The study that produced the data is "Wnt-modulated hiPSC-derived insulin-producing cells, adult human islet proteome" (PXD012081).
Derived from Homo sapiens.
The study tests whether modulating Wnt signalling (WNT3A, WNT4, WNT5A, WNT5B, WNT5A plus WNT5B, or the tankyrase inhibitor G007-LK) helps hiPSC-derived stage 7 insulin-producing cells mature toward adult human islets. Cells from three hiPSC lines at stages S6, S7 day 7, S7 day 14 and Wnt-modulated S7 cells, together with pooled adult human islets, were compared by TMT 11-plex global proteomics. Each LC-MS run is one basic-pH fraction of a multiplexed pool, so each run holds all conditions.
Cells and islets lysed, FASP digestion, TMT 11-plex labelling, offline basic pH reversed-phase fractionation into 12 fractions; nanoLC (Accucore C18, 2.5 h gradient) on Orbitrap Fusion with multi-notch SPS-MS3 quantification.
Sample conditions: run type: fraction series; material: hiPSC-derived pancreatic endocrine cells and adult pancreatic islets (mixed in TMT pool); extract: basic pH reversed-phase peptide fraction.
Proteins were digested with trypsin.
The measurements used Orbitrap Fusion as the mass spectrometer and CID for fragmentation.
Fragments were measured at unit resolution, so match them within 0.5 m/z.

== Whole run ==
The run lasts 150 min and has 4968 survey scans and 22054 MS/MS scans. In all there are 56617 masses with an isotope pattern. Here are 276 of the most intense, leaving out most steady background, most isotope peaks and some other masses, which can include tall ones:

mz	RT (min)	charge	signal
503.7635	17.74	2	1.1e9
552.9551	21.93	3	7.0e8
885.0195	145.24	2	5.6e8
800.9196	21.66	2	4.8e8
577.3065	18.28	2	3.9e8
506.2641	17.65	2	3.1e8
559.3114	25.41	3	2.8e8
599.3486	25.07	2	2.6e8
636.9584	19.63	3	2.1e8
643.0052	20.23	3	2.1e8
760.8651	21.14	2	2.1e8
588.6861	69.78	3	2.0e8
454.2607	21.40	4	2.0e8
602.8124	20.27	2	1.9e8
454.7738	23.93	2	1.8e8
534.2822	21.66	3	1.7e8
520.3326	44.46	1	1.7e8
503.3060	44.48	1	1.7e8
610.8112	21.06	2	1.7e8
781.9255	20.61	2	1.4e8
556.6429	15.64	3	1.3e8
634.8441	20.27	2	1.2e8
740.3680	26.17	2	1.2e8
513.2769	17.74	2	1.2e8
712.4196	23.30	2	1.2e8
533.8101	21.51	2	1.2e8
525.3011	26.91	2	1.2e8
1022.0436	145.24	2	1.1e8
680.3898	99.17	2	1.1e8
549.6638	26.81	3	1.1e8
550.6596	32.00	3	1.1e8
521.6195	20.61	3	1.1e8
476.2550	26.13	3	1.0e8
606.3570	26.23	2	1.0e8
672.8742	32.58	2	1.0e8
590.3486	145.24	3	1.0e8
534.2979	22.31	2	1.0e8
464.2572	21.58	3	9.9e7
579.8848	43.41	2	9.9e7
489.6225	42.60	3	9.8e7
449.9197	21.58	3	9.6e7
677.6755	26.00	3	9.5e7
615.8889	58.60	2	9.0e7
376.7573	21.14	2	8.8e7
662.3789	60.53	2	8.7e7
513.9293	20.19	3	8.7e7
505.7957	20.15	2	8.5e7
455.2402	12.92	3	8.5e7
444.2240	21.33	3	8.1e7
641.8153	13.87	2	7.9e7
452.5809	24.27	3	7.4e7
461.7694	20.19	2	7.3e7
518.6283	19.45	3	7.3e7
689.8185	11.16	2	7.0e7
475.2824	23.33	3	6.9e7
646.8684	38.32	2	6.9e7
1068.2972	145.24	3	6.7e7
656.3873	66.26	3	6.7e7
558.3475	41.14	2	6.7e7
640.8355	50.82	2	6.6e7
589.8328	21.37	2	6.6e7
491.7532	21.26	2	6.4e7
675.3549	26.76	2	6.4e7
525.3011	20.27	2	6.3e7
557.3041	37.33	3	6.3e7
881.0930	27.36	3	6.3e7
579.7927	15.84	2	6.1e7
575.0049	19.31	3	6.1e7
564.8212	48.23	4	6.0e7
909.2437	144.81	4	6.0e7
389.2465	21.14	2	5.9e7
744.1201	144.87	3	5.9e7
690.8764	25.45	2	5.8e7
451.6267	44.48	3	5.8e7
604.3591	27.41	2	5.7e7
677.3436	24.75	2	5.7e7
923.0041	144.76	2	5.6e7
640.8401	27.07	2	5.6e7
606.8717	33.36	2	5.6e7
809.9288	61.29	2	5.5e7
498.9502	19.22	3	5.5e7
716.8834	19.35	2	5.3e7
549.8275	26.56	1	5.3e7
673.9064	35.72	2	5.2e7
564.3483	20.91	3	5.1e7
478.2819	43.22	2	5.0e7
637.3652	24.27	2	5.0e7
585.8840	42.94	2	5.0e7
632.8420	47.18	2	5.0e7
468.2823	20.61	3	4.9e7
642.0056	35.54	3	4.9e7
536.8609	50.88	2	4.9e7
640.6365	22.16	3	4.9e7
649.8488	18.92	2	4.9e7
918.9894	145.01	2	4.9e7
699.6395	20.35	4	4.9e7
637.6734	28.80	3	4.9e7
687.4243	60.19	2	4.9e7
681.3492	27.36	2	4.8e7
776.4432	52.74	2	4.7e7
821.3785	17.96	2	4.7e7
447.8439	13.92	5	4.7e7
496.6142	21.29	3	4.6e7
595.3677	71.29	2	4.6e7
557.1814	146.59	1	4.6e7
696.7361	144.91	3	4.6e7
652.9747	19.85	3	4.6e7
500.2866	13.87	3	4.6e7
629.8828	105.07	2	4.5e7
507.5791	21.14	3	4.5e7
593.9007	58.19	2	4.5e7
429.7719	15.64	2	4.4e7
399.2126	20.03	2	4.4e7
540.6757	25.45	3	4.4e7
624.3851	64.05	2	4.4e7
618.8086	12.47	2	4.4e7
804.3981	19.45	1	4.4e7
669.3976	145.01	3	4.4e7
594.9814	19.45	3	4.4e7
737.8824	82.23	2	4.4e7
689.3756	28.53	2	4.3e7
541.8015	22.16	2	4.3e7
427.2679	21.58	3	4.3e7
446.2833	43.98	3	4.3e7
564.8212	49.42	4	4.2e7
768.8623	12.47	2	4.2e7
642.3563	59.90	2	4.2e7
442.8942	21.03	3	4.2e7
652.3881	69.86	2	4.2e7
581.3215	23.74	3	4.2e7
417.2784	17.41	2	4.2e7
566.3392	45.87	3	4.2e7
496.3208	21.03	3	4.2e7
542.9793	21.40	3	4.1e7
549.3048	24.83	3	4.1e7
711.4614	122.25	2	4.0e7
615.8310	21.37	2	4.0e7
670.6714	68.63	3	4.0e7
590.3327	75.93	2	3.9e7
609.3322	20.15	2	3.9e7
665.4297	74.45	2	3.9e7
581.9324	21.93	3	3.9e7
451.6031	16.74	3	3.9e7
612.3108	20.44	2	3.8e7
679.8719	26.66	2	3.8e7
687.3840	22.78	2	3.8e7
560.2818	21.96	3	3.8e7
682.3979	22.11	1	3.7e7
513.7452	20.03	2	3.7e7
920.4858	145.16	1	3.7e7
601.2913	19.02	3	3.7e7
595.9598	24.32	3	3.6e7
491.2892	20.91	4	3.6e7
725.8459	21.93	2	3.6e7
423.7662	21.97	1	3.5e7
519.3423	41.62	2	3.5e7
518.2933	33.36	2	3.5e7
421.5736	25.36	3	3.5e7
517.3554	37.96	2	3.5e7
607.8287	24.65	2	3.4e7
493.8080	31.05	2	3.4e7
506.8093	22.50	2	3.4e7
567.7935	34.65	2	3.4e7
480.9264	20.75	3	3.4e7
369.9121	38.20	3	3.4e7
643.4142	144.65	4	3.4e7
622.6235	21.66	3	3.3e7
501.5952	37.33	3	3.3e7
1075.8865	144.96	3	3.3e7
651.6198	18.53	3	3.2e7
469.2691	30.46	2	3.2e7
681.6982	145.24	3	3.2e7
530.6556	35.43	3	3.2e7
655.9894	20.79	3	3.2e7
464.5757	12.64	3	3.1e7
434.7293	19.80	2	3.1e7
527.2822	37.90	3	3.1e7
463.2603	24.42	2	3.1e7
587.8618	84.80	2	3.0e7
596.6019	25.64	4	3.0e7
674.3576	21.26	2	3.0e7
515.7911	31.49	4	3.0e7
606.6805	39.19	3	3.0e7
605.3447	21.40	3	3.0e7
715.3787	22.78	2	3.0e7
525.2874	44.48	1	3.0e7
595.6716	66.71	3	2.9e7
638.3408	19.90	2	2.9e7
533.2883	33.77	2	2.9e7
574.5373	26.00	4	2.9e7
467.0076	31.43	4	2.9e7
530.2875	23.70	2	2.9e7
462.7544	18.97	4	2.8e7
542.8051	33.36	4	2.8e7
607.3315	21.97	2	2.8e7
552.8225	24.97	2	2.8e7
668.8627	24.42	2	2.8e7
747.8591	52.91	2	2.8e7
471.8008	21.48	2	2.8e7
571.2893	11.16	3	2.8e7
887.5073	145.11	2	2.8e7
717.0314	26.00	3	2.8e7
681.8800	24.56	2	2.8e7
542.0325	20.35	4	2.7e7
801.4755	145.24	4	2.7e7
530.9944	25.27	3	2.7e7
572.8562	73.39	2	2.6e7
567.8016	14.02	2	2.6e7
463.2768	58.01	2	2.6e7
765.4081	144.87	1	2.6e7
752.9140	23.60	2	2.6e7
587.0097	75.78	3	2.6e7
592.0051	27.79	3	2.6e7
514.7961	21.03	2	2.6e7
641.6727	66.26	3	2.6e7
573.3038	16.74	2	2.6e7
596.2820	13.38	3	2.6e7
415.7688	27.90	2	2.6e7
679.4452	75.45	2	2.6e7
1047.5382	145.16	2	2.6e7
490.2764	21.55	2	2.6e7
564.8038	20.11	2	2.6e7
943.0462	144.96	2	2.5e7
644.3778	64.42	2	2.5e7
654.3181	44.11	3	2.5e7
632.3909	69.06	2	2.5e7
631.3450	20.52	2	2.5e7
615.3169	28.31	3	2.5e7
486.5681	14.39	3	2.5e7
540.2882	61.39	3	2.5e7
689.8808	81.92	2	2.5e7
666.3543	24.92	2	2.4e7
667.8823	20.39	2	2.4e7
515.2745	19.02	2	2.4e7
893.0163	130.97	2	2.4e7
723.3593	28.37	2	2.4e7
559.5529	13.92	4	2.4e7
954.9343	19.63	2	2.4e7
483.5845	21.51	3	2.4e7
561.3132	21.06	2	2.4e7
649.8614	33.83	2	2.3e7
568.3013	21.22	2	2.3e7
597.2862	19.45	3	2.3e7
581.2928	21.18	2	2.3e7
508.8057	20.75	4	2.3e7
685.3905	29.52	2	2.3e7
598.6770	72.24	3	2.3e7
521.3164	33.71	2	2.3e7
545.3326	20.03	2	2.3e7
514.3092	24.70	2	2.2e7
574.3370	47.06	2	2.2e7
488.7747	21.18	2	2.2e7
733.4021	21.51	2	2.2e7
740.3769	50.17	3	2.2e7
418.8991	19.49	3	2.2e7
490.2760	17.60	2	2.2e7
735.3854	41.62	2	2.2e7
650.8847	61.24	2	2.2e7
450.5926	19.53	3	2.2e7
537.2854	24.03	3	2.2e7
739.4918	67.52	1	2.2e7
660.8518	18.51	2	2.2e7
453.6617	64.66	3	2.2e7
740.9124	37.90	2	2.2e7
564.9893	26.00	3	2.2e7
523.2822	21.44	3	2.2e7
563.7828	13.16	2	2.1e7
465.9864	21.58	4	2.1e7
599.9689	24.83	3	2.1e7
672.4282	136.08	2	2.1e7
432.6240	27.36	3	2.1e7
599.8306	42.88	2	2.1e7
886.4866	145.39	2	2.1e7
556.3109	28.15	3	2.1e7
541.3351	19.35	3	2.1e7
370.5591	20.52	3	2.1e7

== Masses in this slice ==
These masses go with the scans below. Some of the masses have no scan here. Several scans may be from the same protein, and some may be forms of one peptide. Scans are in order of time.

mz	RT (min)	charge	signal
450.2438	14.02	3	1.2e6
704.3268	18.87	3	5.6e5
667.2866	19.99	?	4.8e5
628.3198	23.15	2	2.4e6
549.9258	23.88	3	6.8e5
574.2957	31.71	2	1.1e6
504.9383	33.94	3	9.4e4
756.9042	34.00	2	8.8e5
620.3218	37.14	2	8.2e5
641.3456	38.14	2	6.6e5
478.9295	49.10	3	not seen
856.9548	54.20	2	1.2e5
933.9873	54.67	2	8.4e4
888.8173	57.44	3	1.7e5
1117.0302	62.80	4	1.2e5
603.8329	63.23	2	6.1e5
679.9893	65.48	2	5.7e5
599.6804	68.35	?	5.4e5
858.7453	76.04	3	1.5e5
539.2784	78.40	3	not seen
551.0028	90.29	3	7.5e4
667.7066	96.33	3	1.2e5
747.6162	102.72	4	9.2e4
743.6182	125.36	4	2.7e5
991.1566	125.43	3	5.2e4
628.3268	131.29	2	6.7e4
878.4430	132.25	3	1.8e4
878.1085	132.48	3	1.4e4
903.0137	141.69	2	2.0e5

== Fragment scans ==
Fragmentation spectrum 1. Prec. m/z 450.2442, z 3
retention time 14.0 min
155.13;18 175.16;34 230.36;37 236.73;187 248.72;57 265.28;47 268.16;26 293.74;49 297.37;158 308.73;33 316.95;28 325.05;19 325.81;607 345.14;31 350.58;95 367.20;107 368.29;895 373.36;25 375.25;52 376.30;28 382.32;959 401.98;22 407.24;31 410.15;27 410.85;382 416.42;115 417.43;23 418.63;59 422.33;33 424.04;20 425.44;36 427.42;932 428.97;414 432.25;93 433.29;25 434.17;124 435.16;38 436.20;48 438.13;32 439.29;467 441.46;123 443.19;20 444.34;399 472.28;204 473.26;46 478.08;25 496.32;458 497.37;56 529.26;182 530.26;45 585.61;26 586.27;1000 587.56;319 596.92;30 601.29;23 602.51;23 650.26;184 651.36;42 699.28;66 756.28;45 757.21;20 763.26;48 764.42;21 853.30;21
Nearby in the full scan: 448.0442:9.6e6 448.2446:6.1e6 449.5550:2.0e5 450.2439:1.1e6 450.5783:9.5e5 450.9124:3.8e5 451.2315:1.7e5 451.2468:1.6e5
Fragment matches: 175.16 = y1, 375.25 = y3, 472.28 = y4, 236.73 = y4^2, 529.26 = y5, 265.28 = y5^2, 586.27 = y6, 293.74 = y6^2, 699.28 = y7, 350.58 = y7^2, 756.28 = y8, 853.30 = y9, 427.42 = y9^2, 367.20 = b1, 496.32 = b2, 297.37 = b3^2, 650.26 = b4, 325.81 = b4^2, 763.26 = b5, 382.32 = b5^2, 410.85 = b6^2, 439.29 = b7^2, 587.56 = b10^2, 444.34 = prec-H2O^3, 473.26 = y4 isotope, 497.37 = b2 isotope, 530.26 = y5 isotope, 651.36 = b4 isotope, 757.21 = y8 isotope, 764.42 = b5 isotope
Match: [TMT6plex]-HEPGLGGPAER
Chance of being right: 99%

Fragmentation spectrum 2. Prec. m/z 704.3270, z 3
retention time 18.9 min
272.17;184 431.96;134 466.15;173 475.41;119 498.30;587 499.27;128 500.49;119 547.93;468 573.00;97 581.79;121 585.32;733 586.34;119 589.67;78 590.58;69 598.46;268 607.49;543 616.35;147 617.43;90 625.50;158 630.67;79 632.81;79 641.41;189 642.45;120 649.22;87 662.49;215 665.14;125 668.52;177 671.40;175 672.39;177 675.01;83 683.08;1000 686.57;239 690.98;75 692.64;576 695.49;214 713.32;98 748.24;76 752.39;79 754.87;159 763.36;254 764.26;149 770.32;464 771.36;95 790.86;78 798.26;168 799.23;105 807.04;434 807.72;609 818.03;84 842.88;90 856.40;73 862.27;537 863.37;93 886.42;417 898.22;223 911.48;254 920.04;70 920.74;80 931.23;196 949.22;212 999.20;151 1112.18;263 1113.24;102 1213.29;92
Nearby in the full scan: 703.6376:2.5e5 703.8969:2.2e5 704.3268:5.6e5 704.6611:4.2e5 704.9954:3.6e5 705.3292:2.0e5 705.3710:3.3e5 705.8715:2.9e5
Fragment matches: 272.17 = y2, 498.30 = y4, 585.32 = y5, 713.32 = y6, 770.32 = y7, 898.22 = y8, 581.79 = y10^2, 625.50 = y11^2, 675.01 = y12^2, 818.03 = y16^2, 649.22 = b4, 763.36 = b6, 862.27 = b7, 949.22 = b8, 1213.29 = b10, 607.49 = b10^2, 671.40 = b11^2, 807.72 = b14^2, 920.74 = b16^2, 752.39 = y7-H2O, 547.93 = b9-H2O^2, 690.98 = b12-H2O^2, 754.87 = b13-H2O^2, 798.26 = b14-H2O^2, 911.48 = b16-H2O^2, 499.27 = y4 isotope, 586.34 = y5 isotope, 764.26 = b6 isotope, 771.36 = y7 isotope, 863.37 = b7 isotope
Match: [TMT6plex]-C[Carbamidomethyl]SGDGGVSYTQGQSPEPR
Chance of being right: 99%

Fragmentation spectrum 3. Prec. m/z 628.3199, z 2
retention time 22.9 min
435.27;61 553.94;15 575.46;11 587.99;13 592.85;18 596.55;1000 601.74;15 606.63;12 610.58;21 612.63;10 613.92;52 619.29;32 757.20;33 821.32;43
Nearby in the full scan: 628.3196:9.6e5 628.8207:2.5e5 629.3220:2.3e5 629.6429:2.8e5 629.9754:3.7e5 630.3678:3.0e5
Fragment matches: 435.27 = y3, 821.32 = b5
Match: [TMT6plex]-M[Oxidation]QNSDFLR
Chance of being right: 90%

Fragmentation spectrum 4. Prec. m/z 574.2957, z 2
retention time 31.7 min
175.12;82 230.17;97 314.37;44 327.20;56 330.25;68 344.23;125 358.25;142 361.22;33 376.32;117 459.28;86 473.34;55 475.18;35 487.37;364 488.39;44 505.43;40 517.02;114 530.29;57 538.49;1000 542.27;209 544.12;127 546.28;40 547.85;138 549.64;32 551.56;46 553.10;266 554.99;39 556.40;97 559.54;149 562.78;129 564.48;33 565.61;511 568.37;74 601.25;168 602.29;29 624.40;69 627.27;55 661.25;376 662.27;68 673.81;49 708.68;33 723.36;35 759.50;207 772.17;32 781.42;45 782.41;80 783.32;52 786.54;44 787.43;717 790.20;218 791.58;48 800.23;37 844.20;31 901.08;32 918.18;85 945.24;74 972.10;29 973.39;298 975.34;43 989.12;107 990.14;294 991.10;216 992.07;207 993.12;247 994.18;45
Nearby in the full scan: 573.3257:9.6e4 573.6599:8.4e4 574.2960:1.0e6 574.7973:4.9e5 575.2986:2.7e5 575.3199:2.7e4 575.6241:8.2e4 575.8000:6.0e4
Fragment matches: 175.12 = y1, 361.22 = y2, 661.25 = y5, 790.20 = y6, 358.25 = b1, 487.37 = b2, 544.12 = b3, 601.25 = b4, 787.43 = b5, 973.39 = b6, 344.23 = y2-NH3, 530.29 = y3-NH3, 772.17 = y6-H2O, 330.25 = a1, 459.28 = a2, 565.61 = prec-H2O^2, 488.39 = b2 isotope, 602.29 = b4 isotope, 662.27 = y5 isotope
Match: [TMT6plex]-QEGGWWR
Chance of being right: 99%

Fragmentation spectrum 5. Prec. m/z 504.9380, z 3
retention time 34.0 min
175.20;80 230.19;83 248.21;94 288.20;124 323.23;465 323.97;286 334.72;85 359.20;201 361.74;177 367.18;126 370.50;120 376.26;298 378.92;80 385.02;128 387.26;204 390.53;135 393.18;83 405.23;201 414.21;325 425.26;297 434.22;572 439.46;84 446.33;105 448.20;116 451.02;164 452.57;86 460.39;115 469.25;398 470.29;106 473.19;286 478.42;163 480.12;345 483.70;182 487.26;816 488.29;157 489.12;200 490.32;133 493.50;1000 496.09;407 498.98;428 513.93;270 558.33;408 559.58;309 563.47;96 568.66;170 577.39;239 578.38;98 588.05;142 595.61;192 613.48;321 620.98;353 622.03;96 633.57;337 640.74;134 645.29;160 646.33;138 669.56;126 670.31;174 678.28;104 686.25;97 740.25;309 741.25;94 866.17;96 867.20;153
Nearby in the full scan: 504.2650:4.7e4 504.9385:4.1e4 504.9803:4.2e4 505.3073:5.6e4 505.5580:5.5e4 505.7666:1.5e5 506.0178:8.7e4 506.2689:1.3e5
Fragment matches: 175.20 = y1, 288.20 = y2, 359.20 = y3, 487.26 = y4, 558.33 = y5, 387.26 = y7^2, 393.18 = b1, 740.25 = b4, 414.21 = b5^2, 478.42 = b6^2, 513.93 = b7^2, 613.48 = b9^2, 498.98 = prec-H2O^3, 488.29 = y4 isotope, 741.25 = b4 isotope
Match: [TMT6plex]-YPSYSQAQALR
Chance of being right: 99%

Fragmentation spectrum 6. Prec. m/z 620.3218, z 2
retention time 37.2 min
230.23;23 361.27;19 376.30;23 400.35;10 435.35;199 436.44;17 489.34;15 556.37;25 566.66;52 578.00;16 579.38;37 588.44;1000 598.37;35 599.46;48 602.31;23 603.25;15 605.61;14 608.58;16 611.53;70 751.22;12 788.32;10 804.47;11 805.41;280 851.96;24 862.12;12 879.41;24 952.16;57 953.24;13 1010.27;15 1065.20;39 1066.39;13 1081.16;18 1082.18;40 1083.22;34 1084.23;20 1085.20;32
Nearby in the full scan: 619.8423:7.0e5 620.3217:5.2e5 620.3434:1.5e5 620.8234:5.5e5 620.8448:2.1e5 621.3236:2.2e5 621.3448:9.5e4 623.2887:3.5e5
Fragment matches: 435.35 = y3, 376.30 = y6^2, 879.41 = y7, 805.41 = b5, 611.53 = prec-H2O^2, 436.44 = y3 isotope
Match: [TMT6plex]-MQNSDFLR
Chance of being right: 99%

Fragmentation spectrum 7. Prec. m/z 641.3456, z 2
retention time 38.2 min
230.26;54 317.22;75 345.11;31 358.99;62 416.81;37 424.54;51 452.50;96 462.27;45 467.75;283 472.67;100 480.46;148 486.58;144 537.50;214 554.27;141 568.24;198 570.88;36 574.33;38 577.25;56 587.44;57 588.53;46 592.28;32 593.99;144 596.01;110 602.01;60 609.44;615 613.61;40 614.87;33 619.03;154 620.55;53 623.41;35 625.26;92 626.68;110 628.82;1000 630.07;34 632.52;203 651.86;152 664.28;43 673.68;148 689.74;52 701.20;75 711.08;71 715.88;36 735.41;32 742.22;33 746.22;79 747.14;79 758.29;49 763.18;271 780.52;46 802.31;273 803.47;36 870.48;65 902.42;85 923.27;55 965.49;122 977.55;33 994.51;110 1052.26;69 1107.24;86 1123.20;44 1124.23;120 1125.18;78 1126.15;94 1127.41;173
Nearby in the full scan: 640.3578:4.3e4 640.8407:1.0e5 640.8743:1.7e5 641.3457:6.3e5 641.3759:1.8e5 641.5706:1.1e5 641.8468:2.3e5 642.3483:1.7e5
Fragment matches: 802.31 = y7, 965.49 = y8, 317.22 = b1, 480.46 = b2, 577.25 = b3, 664.28 = b4, 763.18 = b5, 923.27 = b6, 994.51 = b7, 462.27 = b2-H2O, 735.41 = a5, 632.52 = prec-H2O^2, 803.47 = y7 isotope
Match: [TMT6plex]-SYPSVC[Carbamidomethyl]ALR
Chance of being right: 99%

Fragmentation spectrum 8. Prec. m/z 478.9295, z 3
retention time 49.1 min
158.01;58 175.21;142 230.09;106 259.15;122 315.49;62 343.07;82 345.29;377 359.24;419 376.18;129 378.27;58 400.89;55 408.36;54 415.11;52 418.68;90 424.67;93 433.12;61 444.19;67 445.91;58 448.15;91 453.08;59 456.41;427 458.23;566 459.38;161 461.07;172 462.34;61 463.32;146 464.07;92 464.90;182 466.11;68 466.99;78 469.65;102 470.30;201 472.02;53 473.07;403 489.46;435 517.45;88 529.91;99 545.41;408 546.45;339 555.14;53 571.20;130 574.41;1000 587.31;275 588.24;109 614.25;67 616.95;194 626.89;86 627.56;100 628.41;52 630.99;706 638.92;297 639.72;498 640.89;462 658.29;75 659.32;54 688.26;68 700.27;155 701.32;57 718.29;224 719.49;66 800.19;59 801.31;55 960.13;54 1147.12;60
Fragment matches: 175.21 = y1, 345.29 = y3, 458.23 = y4, 587.31 = y5, 718.29 = y6, 517.45 = b2, 259.15 = b2^2, 489.46 = b6^2, 574.41 = b8^2, 630.99 = b9^2, 158.01 = y1-NH3, 571.20 = b3-NH3, 359.24 = b4^2 or y9^3, 424.67 = b5^2 or y7^2, 700.27 = b4-NH3 or y6-H2O, 473.07 = prec-H2O^3, 459.38 = y4 isotope
Match: [TMT6plex]-MRAEMELGLR
Chance of being right: 99%

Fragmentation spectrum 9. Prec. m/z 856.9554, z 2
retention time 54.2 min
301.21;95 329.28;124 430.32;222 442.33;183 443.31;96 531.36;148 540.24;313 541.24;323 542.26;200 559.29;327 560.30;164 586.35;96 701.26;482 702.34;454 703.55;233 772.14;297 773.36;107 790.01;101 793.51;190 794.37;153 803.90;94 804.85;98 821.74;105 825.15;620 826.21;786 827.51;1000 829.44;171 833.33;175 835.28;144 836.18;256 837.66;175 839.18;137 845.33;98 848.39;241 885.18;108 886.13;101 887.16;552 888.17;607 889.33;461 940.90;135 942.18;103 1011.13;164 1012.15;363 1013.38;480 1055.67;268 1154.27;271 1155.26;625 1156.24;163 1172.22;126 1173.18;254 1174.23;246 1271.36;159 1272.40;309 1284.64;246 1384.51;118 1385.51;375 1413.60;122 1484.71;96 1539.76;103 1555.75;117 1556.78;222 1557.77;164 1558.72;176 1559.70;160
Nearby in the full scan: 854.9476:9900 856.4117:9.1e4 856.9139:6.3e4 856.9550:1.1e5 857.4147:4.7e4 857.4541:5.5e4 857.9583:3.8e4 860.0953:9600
Fragment matches: 329.28 = y3, 442.33 = y4, 301.21 = b1, 430.32 = b2, 559.29 = b3, 541.24 = b3-H2O, 531.36 = a3
Match: [TMT6plex]-AEEPTAGGSLELPGR
Chance of being right: 90%

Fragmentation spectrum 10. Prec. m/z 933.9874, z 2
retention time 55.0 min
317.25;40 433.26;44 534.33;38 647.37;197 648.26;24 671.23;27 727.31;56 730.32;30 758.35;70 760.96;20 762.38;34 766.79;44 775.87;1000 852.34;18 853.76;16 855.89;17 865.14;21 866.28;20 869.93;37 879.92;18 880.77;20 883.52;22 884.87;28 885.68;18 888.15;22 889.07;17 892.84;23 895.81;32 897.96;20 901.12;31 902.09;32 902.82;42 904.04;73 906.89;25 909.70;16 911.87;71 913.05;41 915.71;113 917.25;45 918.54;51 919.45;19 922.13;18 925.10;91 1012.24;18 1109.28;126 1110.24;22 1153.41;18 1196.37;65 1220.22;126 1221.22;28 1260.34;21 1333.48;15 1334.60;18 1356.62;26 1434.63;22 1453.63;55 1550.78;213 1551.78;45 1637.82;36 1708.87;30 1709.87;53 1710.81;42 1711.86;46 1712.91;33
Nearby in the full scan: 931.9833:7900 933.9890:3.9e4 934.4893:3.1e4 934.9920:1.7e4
Fragment matches: 433.26 = y2, 534.33 = y3, 647.37 = y4, 762.38 = y5, 1109.28 = y8, 1356.62 = y10, 1453.63 = y11, 727.31 = y11^2, 1550.78 = y12, 775.87 = y12^2, 317.25 = b1, 671.23 = b4, 758.35 = b5, 1220.22 = b9, 1333.48 = b10, 1434.63 = b11, 730.32 = a5, 925.10 = prec-H2O^2, 648.26 = y4 isotope, 1110.24 = y8 isotope, 1221.22 = b9 isotope, 1551.78 = y12 isotope
Match: [TMT6plex]-SPPC[Carbamidomethyl]SPSYDLTGK[TMT6plex]
Chance of being right: 99%

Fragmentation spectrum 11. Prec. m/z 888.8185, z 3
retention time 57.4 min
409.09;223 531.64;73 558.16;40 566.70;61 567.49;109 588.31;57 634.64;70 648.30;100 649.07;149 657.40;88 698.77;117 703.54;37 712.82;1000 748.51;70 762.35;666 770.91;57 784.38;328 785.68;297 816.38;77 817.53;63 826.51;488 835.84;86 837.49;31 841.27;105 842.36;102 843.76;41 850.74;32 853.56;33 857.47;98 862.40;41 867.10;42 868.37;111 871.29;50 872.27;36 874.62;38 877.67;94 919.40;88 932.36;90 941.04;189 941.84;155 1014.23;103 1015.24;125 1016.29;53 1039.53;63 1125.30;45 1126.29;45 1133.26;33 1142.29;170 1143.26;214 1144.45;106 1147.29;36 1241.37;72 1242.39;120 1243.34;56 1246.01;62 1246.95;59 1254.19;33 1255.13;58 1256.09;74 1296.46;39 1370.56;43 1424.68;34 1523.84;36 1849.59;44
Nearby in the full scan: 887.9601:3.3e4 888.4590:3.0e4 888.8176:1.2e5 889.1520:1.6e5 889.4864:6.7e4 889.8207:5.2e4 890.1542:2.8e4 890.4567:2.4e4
Fragment matches: 784.38 = y7, 1014.23 = y9, 1142.29 = y10, 1241.37 = y11, 816.38 = b3, 409.09 = b3^2, 566.70 = b7^2, 648.30 = b8^2, 712.82 = b9^2, 762.35 = b10^2, 941.04 = b13^2, 868.37 = y8-NH3, 1125.30 = y10-NH3, 932.36 = b13-NH3^2 or b13-H2O^2
Match: [TMT6plex]-NK[TMT6plex]DGTSAYQVQETPVSQVVR
Chance of being right: 99%

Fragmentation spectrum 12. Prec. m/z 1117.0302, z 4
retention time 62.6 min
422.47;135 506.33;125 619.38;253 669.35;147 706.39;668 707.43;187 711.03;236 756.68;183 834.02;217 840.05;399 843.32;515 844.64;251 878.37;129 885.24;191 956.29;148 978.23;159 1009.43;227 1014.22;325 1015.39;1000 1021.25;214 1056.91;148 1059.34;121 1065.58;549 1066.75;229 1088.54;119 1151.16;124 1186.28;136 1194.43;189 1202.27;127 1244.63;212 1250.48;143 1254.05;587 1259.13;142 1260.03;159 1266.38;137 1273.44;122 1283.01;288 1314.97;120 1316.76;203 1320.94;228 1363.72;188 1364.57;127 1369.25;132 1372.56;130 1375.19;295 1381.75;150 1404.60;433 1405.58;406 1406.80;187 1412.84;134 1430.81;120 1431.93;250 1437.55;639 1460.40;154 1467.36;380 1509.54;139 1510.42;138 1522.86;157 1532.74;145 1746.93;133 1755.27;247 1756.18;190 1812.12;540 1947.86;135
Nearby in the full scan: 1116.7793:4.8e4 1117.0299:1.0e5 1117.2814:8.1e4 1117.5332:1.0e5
Fragment matches: 619.38 = y3, 706.39 = y4, 843.32 = y5, 422.47 = y5^2, 1065.58 = y15^2, 1259.13 = y18^2, 840.05 = y18^3, 1316.76 = y19^2, 878.37 = y19^3, 978.23 = y22^3, 1059.34 = y24^3, 1088.54 = y25^3, 1151.16 = y27^3, 506.33 = b2, 669.35 = b3, 1404.60 = b10, 1532.74 = b11, 1947.86 = b15, 1509.54 = b22^2, 1755.27 = b27^2, 1363.72 = b32^3, 707.43 = y4 isotope, 1405.58 = b10 isotope
Match: [TMT6plex]-IYYSEETSSDQGNEDEEEPK[TMT6plex]EVSSSTELHSNEK[TMT6plex] with an M+1 precursor
Chance of being right: 75%
Could also be: [TMT6plex]-IYYSEETSSDQGN[Deamidated]EDEEEPK[TMT6plex]EVSSSTELHSNEK[TMT6plex] - 15%
The extra dalton could be deamidation or an isotope peak.

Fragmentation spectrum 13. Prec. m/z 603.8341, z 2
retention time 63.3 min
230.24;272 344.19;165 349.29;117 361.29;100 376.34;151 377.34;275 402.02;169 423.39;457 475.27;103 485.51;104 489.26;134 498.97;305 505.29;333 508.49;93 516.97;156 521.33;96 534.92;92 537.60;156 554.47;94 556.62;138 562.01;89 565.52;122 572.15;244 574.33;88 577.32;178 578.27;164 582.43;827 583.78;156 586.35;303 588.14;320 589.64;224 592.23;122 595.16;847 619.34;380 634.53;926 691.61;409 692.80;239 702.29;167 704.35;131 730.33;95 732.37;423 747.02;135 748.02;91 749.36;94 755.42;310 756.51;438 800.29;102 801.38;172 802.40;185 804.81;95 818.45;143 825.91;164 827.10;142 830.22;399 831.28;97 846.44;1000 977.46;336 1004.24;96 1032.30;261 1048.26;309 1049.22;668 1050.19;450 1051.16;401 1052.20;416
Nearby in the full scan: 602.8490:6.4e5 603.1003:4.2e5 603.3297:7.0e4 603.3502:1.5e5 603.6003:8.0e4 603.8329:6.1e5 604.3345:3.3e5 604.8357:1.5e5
Fragment matches: 361.29 = y2, 475.27 = y3, 588.14 = y4, 702.29 = y5, 830.22 = y6, 377.34 = b1, 505.29 = b2, 619.34 = b3, 732.37 = b4, 846.44 = b5, 344.19 = y2-NH3, 349.29 = a1, 595.16 = prec-H2O^2, 831.28 = y6 isotope
Match: [TMT6plex]-FQNLNWR
Chance of being right: 99%

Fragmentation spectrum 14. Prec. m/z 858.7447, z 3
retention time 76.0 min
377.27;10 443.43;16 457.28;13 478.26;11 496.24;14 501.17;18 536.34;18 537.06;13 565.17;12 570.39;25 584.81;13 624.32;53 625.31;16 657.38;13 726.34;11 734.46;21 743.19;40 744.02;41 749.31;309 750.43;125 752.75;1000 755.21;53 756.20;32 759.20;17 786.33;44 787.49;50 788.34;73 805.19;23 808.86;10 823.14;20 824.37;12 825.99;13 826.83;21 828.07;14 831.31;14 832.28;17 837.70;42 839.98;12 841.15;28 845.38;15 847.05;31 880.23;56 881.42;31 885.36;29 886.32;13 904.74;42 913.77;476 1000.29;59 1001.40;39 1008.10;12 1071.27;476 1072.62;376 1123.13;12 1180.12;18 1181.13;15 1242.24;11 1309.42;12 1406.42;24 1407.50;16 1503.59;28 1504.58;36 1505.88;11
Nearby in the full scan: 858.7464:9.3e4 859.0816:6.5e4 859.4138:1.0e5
Fragment matches: 749.31 = y7, 880.23 = y8, 1406.42 = y13, 1503.59 = y14, 752.75 = y14^2, 570.39 = b3, 786.33 = b5, 885.36 = b6, 1000.29 = b7, 1071.27 = b8, 913.77 = b15^2, 743.19 = y14-H2O^2, 750.43 = y7 isotope, 881.42 = y8 isotope, 886.32 = b6 isotope, 1001.40 = b7 isotope, 1407.50 = y13 isotope
Match: [TMT6plex]-VQISEVDAPPEGDQMPSSTDSR
Chance of being right: 99%

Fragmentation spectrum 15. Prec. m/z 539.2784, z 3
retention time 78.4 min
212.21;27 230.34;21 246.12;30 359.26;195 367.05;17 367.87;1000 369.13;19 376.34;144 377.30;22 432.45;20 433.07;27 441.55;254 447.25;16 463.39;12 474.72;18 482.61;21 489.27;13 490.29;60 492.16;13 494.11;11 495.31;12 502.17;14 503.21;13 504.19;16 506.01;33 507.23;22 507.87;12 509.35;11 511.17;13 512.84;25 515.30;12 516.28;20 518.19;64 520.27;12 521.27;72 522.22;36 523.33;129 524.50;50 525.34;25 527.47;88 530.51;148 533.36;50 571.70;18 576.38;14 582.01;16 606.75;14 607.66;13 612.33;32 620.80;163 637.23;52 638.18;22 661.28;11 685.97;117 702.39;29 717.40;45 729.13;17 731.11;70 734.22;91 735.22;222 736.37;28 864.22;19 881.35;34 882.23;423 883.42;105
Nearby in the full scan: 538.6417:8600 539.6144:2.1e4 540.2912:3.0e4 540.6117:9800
Fragment matches: 376.34 = y1, 523.33 = y2, 637.23 = y3, 734.22 = y4, 881.35 = y5, 735.22 = b4, 882.23 = b5, 490.29 = b6^2, 620.80 = b8^2, 367.87 = y4^2 or b4^2, 441.55 = b5^2 or y5^2, 377.30 = y1 isotope, 524.50 = y2 isotope, 638.18 = y3 isotope, 736.37 = b4 isotope, 883.42 = b5 isotope
Match: [TMT6plex]-C[Carbamidomethyl]DTEFPNFK[TMT6plex]
Chance of being right: 99%

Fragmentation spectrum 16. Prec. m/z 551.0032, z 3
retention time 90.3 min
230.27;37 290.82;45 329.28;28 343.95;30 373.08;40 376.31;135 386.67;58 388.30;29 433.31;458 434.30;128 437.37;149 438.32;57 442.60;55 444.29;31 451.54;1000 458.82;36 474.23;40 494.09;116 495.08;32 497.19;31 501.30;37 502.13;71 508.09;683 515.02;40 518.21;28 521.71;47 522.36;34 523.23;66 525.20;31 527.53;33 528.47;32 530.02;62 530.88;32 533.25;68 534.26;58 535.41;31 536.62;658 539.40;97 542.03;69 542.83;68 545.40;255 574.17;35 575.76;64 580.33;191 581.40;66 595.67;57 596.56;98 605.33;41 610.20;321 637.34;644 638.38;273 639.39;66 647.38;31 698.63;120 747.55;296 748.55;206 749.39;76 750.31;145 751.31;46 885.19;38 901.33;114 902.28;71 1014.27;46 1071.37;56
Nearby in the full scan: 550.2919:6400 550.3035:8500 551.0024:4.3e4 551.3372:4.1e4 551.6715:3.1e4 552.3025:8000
Fragment matches: 376.31 = y1, 433.31 = y2, 580.33 = y3, 637.34 = y4, 750.31 = y5, 386.67 = b5^2, 901.33 = b6, 451.54 = b6^2, 508.09 = b7^2, 536.62 = b8^2, 610.20 = b9^2, 545.40 = prec-H2O^3, 434.30 = y2 isotope, 581.40 = y3 isotope, 751.31 = y5 isotope, 902.28 = b6 isotope
Match: [TMT6plex]-RVSLSEIGFGK[TMT6plex]
Chance of being right: 98%

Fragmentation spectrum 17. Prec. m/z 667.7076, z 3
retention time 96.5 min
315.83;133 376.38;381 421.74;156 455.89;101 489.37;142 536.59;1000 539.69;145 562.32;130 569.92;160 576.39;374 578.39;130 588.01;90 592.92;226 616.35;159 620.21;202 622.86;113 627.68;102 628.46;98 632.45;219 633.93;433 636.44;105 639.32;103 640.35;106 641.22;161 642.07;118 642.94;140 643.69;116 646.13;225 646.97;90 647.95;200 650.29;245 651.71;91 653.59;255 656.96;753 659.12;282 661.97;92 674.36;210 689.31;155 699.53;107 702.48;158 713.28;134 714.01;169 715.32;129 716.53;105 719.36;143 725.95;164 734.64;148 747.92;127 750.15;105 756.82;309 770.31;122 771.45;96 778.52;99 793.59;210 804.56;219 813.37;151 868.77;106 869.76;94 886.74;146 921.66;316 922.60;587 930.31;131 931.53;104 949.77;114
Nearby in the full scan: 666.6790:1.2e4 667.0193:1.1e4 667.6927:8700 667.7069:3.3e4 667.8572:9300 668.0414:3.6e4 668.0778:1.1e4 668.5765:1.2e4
Fragment matches: 376.38 = y1, 489.37 = y2, 576.39 = y3, 315.83 = b3^2, 793.59 = b4, 536.59 = b6^2, 592.92 = b7^2, 656.96 = b8^2, 756.82 = b10^2, 661.97 = prec-H2O^3
Match: [TMT6plex]-REDYYDIQLSIK[TMT6plex]
Chance of being right: 99%

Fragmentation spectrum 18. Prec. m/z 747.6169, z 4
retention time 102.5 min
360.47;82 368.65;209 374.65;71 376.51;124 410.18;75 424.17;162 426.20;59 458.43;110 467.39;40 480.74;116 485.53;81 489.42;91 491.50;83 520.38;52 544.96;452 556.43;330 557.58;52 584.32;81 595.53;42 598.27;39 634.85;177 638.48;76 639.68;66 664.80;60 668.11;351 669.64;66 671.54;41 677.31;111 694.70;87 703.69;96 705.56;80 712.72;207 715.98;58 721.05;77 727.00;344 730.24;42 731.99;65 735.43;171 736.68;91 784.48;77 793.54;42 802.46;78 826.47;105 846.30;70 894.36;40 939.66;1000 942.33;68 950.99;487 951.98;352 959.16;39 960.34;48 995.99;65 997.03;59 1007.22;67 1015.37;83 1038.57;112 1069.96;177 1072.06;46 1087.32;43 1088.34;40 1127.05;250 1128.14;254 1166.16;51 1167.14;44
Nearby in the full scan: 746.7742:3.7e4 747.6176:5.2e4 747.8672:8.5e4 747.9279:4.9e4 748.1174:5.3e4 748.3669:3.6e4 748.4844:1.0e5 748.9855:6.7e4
Fragment matches: 376.51 = y1, 491.50 = y2, 638.48 = y3, 735.43 = y4, 950.99 = y14^2, 1015.37 = y15^2, 677.31 = y15^3, 584.32 = b3, 846.30 = b5, 424.17 = b5^2, 480.74 = b6^2, 995.99 = b15^2, 1069.96 = b16^2, 1127.05 = b17^2, 556.43 = a3
Match: [TMT6plex]-HC[Carbamidomethyl]GYVLQPSTM[Oxidation]RDEAFDPFDK[TMT6plex]
Chance of being right: 99%

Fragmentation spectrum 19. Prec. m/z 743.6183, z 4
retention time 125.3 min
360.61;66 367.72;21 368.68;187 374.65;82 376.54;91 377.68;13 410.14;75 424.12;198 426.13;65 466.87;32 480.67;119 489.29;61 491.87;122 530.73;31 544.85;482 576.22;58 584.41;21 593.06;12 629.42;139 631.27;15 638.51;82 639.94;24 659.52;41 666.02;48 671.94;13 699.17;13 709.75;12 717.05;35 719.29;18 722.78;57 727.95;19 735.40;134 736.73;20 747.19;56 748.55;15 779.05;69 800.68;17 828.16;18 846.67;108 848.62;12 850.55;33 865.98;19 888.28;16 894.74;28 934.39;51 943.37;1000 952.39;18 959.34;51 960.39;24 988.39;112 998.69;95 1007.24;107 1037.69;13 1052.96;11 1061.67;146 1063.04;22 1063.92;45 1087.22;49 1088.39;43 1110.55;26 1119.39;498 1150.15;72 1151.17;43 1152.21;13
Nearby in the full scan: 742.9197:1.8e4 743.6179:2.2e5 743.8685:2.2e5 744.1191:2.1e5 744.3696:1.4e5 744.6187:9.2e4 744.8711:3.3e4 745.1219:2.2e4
Against scan 18, the neutral mass is about 15.99 Da lighter. Recurring here: scan 18's b3, b5, b5^2, b6^2, y1 and y3. Shifted by that mass, divided by the ion's charge: scan 18's b15^2 to 988.39, b16^2 to 1061.67, b17^2 to 1119.39, y14^2 to 943.37, y15^2 to 1007.24.
Fragment matches: 376.54 = y1, 638.51 = y3, 368.68 = y4^2, 850.55 = y5, 426.13 = y5^2, 894.74 = y13^2, 943.37 = y14^2, 629.42 = y14^3, 1007.24 = y15^2, 1063.92 = y16^2, 584.41 = b3, 374.65 = b4^2, 846.67 = b5, 424.12 = b5^2, 480.67 = b6^2, 988.39 = b15^2, 1061.67 = b16^2, 1119.39 = b17^2, 377.68 = y1 isotope
Match: [TMT6plex]-HC[Carbamidomethyl]GYVLQPSTMRDEAFDPFDK[TMT6plex]
Chance of being right: 99%

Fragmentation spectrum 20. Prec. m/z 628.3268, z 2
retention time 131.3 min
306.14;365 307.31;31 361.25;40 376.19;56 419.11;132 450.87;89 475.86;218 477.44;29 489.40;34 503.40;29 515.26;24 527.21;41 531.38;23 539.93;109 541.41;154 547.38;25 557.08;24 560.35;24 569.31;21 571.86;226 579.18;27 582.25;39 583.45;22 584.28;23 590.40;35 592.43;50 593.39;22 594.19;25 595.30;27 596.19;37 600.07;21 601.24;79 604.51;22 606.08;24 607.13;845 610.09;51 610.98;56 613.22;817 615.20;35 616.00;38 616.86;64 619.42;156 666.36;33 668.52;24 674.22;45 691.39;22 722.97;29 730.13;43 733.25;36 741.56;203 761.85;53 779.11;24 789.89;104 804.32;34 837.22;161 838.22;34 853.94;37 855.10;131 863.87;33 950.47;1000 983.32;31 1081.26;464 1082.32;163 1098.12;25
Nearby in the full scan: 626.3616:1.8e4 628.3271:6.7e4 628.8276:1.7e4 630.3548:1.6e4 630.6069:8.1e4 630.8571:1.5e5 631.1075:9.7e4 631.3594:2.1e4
Fragment matches: no ion series assigned
Match: no confident match

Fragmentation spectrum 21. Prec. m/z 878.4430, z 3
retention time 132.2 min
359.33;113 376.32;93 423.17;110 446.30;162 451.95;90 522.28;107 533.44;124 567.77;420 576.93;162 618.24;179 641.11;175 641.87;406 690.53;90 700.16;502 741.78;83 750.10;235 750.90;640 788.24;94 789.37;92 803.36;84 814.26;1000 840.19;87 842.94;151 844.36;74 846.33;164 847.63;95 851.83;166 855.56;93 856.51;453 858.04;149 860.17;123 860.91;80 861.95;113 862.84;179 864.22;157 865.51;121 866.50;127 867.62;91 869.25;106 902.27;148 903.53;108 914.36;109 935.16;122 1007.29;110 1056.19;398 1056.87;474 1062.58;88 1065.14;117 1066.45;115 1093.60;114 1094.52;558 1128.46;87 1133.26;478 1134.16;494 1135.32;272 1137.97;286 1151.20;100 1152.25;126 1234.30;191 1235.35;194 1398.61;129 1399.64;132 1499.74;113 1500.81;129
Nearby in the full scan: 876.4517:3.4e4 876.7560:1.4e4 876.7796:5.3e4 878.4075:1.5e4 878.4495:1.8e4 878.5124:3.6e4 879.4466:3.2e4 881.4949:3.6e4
Fragment matches: 788.24 = y7, 935.16 = y8, 1133.26 = y10, 567.77 = y10^2, 1234.30 = y11, 1151.20 = y20^2, 803.36 = b5, 902.27 = b6, 1065.14 = b7, 1152.25 = b8, 1398.61 = b10, 700.16 = b10^2, 750.10 = b11^2, 1094.52 = b17^2, 840.19 = b13-H2O^2, 1128.46 = b18-H2O^2, 1399.64 = b10 isotope
Match: [TMT6plex]-TQSEQVYSFVTPTFDQVSPSR with an M+1 precursor
Chance of being right: 80%
Could also be: [TMT6plex]-TQSEQVYSFVTPTFDQ[Deamidated]VSPSR - 20%
The extra dalton could be deamidation or an isotope peak.

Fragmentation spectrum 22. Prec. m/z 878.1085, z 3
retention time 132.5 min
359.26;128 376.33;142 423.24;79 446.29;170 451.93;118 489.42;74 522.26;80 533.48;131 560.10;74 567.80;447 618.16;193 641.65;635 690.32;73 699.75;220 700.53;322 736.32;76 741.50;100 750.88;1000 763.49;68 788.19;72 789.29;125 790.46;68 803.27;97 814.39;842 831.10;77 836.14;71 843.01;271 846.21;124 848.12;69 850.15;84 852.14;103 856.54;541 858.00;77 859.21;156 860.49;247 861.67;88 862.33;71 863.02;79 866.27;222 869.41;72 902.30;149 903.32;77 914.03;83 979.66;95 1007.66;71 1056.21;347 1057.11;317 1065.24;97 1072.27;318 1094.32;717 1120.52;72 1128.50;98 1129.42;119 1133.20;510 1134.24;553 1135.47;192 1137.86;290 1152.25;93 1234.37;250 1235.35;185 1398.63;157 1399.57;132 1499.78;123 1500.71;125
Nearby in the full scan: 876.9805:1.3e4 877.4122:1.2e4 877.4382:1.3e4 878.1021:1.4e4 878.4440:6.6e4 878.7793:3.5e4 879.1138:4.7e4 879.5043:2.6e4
Fragment matches: 359.26 = y3, 446.29 = y4, 788.19 = y7, 1133.20 = y10, 1234.37 = y11, 618.16 = y11^2, 866.27 = y15^2, 979.66 = y17^2, 803.27 = b5, 902.30 = b6, 1065.24 = b7, 1152.25 = b8, 1398.63 = b10, 699.75 = b10^2, 1499.78 = b11, 750.88 = b11^2, 1094.32 = b17^2, 1137.86 = b18^2, 914.03 = b14-H2O^2, 1128.50 = b18-H2O^2, 903.32 = b6 isotope, 1235.35 = y11 isotope, 1399.57 = b10 isotope, 1500.71 = b11 isotope
Match: [TMT6plex]-TQSEQVYSFVTPTFDQVSPSR
Chance of being right: 99%

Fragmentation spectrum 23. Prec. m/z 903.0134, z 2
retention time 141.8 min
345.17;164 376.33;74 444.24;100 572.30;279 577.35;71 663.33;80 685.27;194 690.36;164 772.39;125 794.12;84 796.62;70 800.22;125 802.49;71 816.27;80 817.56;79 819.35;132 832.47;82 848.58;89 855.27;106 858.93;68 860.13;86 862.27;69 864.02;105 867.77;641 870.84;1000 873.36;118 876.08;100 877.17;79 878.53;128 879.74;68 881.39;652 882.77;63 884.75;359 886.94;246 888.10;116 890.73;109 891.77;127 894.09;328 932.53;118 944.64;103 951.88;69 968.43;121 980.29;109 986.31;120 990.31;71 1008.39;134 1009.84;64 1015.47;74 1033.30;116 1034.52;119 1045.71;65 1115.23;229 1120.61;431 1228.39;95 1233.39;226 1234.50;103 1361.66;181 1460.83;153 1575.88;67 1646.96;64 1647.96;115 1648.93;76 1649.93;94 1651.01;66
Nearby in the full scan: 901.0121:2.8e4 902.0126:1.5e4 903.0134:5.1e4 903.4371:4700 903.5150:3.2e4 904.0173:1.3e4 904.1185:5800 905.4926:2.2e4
Fragment matches: 577.35 = y5, 690.36 = y6, 819.35 = y7, 932.53 = y8, 1120.61 = y10, 1361.66 = y12, 1460.83 = y13, 345.17 = b1, 444.24 = b2, 572.30 = b3, 685.27 = b4, 772.39 = b5, 873.36 = b6, 802.49 = y7-NH3, 1015.47 = y9-H2O, 968.43 = b7-H2O, 894.09 = prec-H2O^2
Match: [TMT6plex]-DVQLSTIELSITTR
Chance of being right: 99%

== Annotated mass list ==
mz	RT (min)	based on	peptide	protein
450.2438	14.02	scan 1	[TMT6plex]-HEPGLGGPAER	TERF2
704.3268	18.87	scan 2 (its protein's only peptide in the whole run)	[TMT6plex]-C[Carbamidomethyl]SGDGGVSYTQGQSPEPR	C8orf82 (rests on one peptide)
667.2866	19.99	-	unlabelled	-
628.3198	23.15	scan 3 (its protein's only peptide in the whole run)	[TMT6plex]-M[Oxidation]QNSDFLR	PIH1D1 (rests on one peptide)
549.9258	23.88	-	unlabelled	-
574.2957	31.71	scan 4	[TMT6plex]-QEGGWWR	PLCG1
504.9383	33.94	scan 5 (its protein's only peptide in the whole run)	[TMT6plex]-YPSYSQAQALR	JMJD7 (rests on one peptide)
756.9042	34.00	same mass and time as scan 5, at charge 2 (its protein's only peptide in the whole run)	[TMT6plex]-YPSYSQAQALR	JMJD7 (rests on one peptide)
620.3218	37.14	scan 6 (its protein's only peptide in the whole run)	[TMT6plex]-MQNSDFLR	PIH1D1 (rests on one peptide)
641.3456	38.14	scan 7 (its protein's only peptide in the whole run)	[TMT6plex]-SYPSVC[Carbamidomethyl]ALR	IGFBPL1 (rests on one peptide)
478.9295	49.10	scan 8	[TMT6plex]-MRAEMELGLR	HK1
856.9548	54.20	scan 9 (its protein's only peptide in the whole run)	[TMT6plex]-AEEPTAGGSLELPGR	TYRO3 (rests on one peptide)
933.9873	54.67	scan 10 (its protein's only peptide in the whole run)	[TMT6plex]-SPPC[Carbamidomethyl]SPSYDLTGK[TMT6plex]	RAB37 (rests on one peptide)
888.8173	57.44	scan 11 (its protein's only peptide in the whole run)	[TMT6plex]-NK[TMT6plex]DGTSAYQVQETPVSQVVR	N4BP2 (rests on one peptide)
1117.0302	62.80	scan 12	[TMT6plex]-IYYSEETSSDQGNEDEEEPK[TMT6plex]EVSSSTELHSNEK[TMT6plex] with an M+1 precursor (uncertain)	PLCG1
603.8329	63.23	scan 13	[TMT6plex]-FQNLNWR	OGFR
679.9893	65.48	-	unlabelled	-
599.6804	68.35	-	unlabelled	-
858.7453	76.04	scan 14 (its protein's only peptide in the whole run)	[TMT6plex]-VQISEVDAPPEGDQMPSSTDSR	RASSF2 (rests on one peptide)
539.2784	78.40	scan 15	[TMT6plex]-C[Carbamidomethyl]DTEFPNFK[TMT6plex]	RPA1
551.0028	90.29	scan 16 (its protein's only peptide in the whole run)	[TMT6plex]-RVSLSEIGFGK[TMT6plex]	CDK16 (rests on one peptide)
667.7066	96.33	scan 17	[TMT6plex]-REDYYDIQLSIK[TMT6plex]	USP7
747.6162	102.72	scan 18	[TMT6plex]-HC[Carbamidomethyl]GYVLQPSTM[Oxidation]RDEAFDPFDK[TMT6plex]	PLCG1
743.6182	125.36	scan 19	[TMT6plex]-HC[Carbamidomethyl]GYVLQPSTMRDEAFDPFDK[TMT6plex]	PLCG1
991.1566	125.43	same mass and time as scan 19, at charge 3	[TMT6plex]-HC[Carbamidomethyl]GYVLQPSTMRDEAFDPFDK[TMT6plex]	PLCG1
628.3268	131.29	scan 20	unlabelled	-
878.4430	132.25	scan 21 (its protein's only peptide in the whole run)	[TMT6plex]-TQSEQVYSFVTPTFDQVSPSR with an M+1 precursor (uncertain)	PLXNA3 (rests on one peptide)
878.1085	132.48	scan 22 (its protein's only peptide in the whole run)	[TMT6plex]-TQSEQVYSFVTPTFDQVSPSR	PLXNA3 (rests on one peptide)
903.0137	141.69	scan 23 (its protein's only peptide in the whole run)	[TMT6plex]-DVQLSTIELSITTR	AGK (rests on one peptide)

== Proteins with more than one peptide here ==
- Scans 4, 12, 18 and 19: 3 peptides of 1-phosphatidylinositol 4,5-bisphosphate phosphodiesterase gamma-1 (PLCG1, P19174). These scans cover residues 517-549, 824-830 and 1059-1079 of its 1290 residues.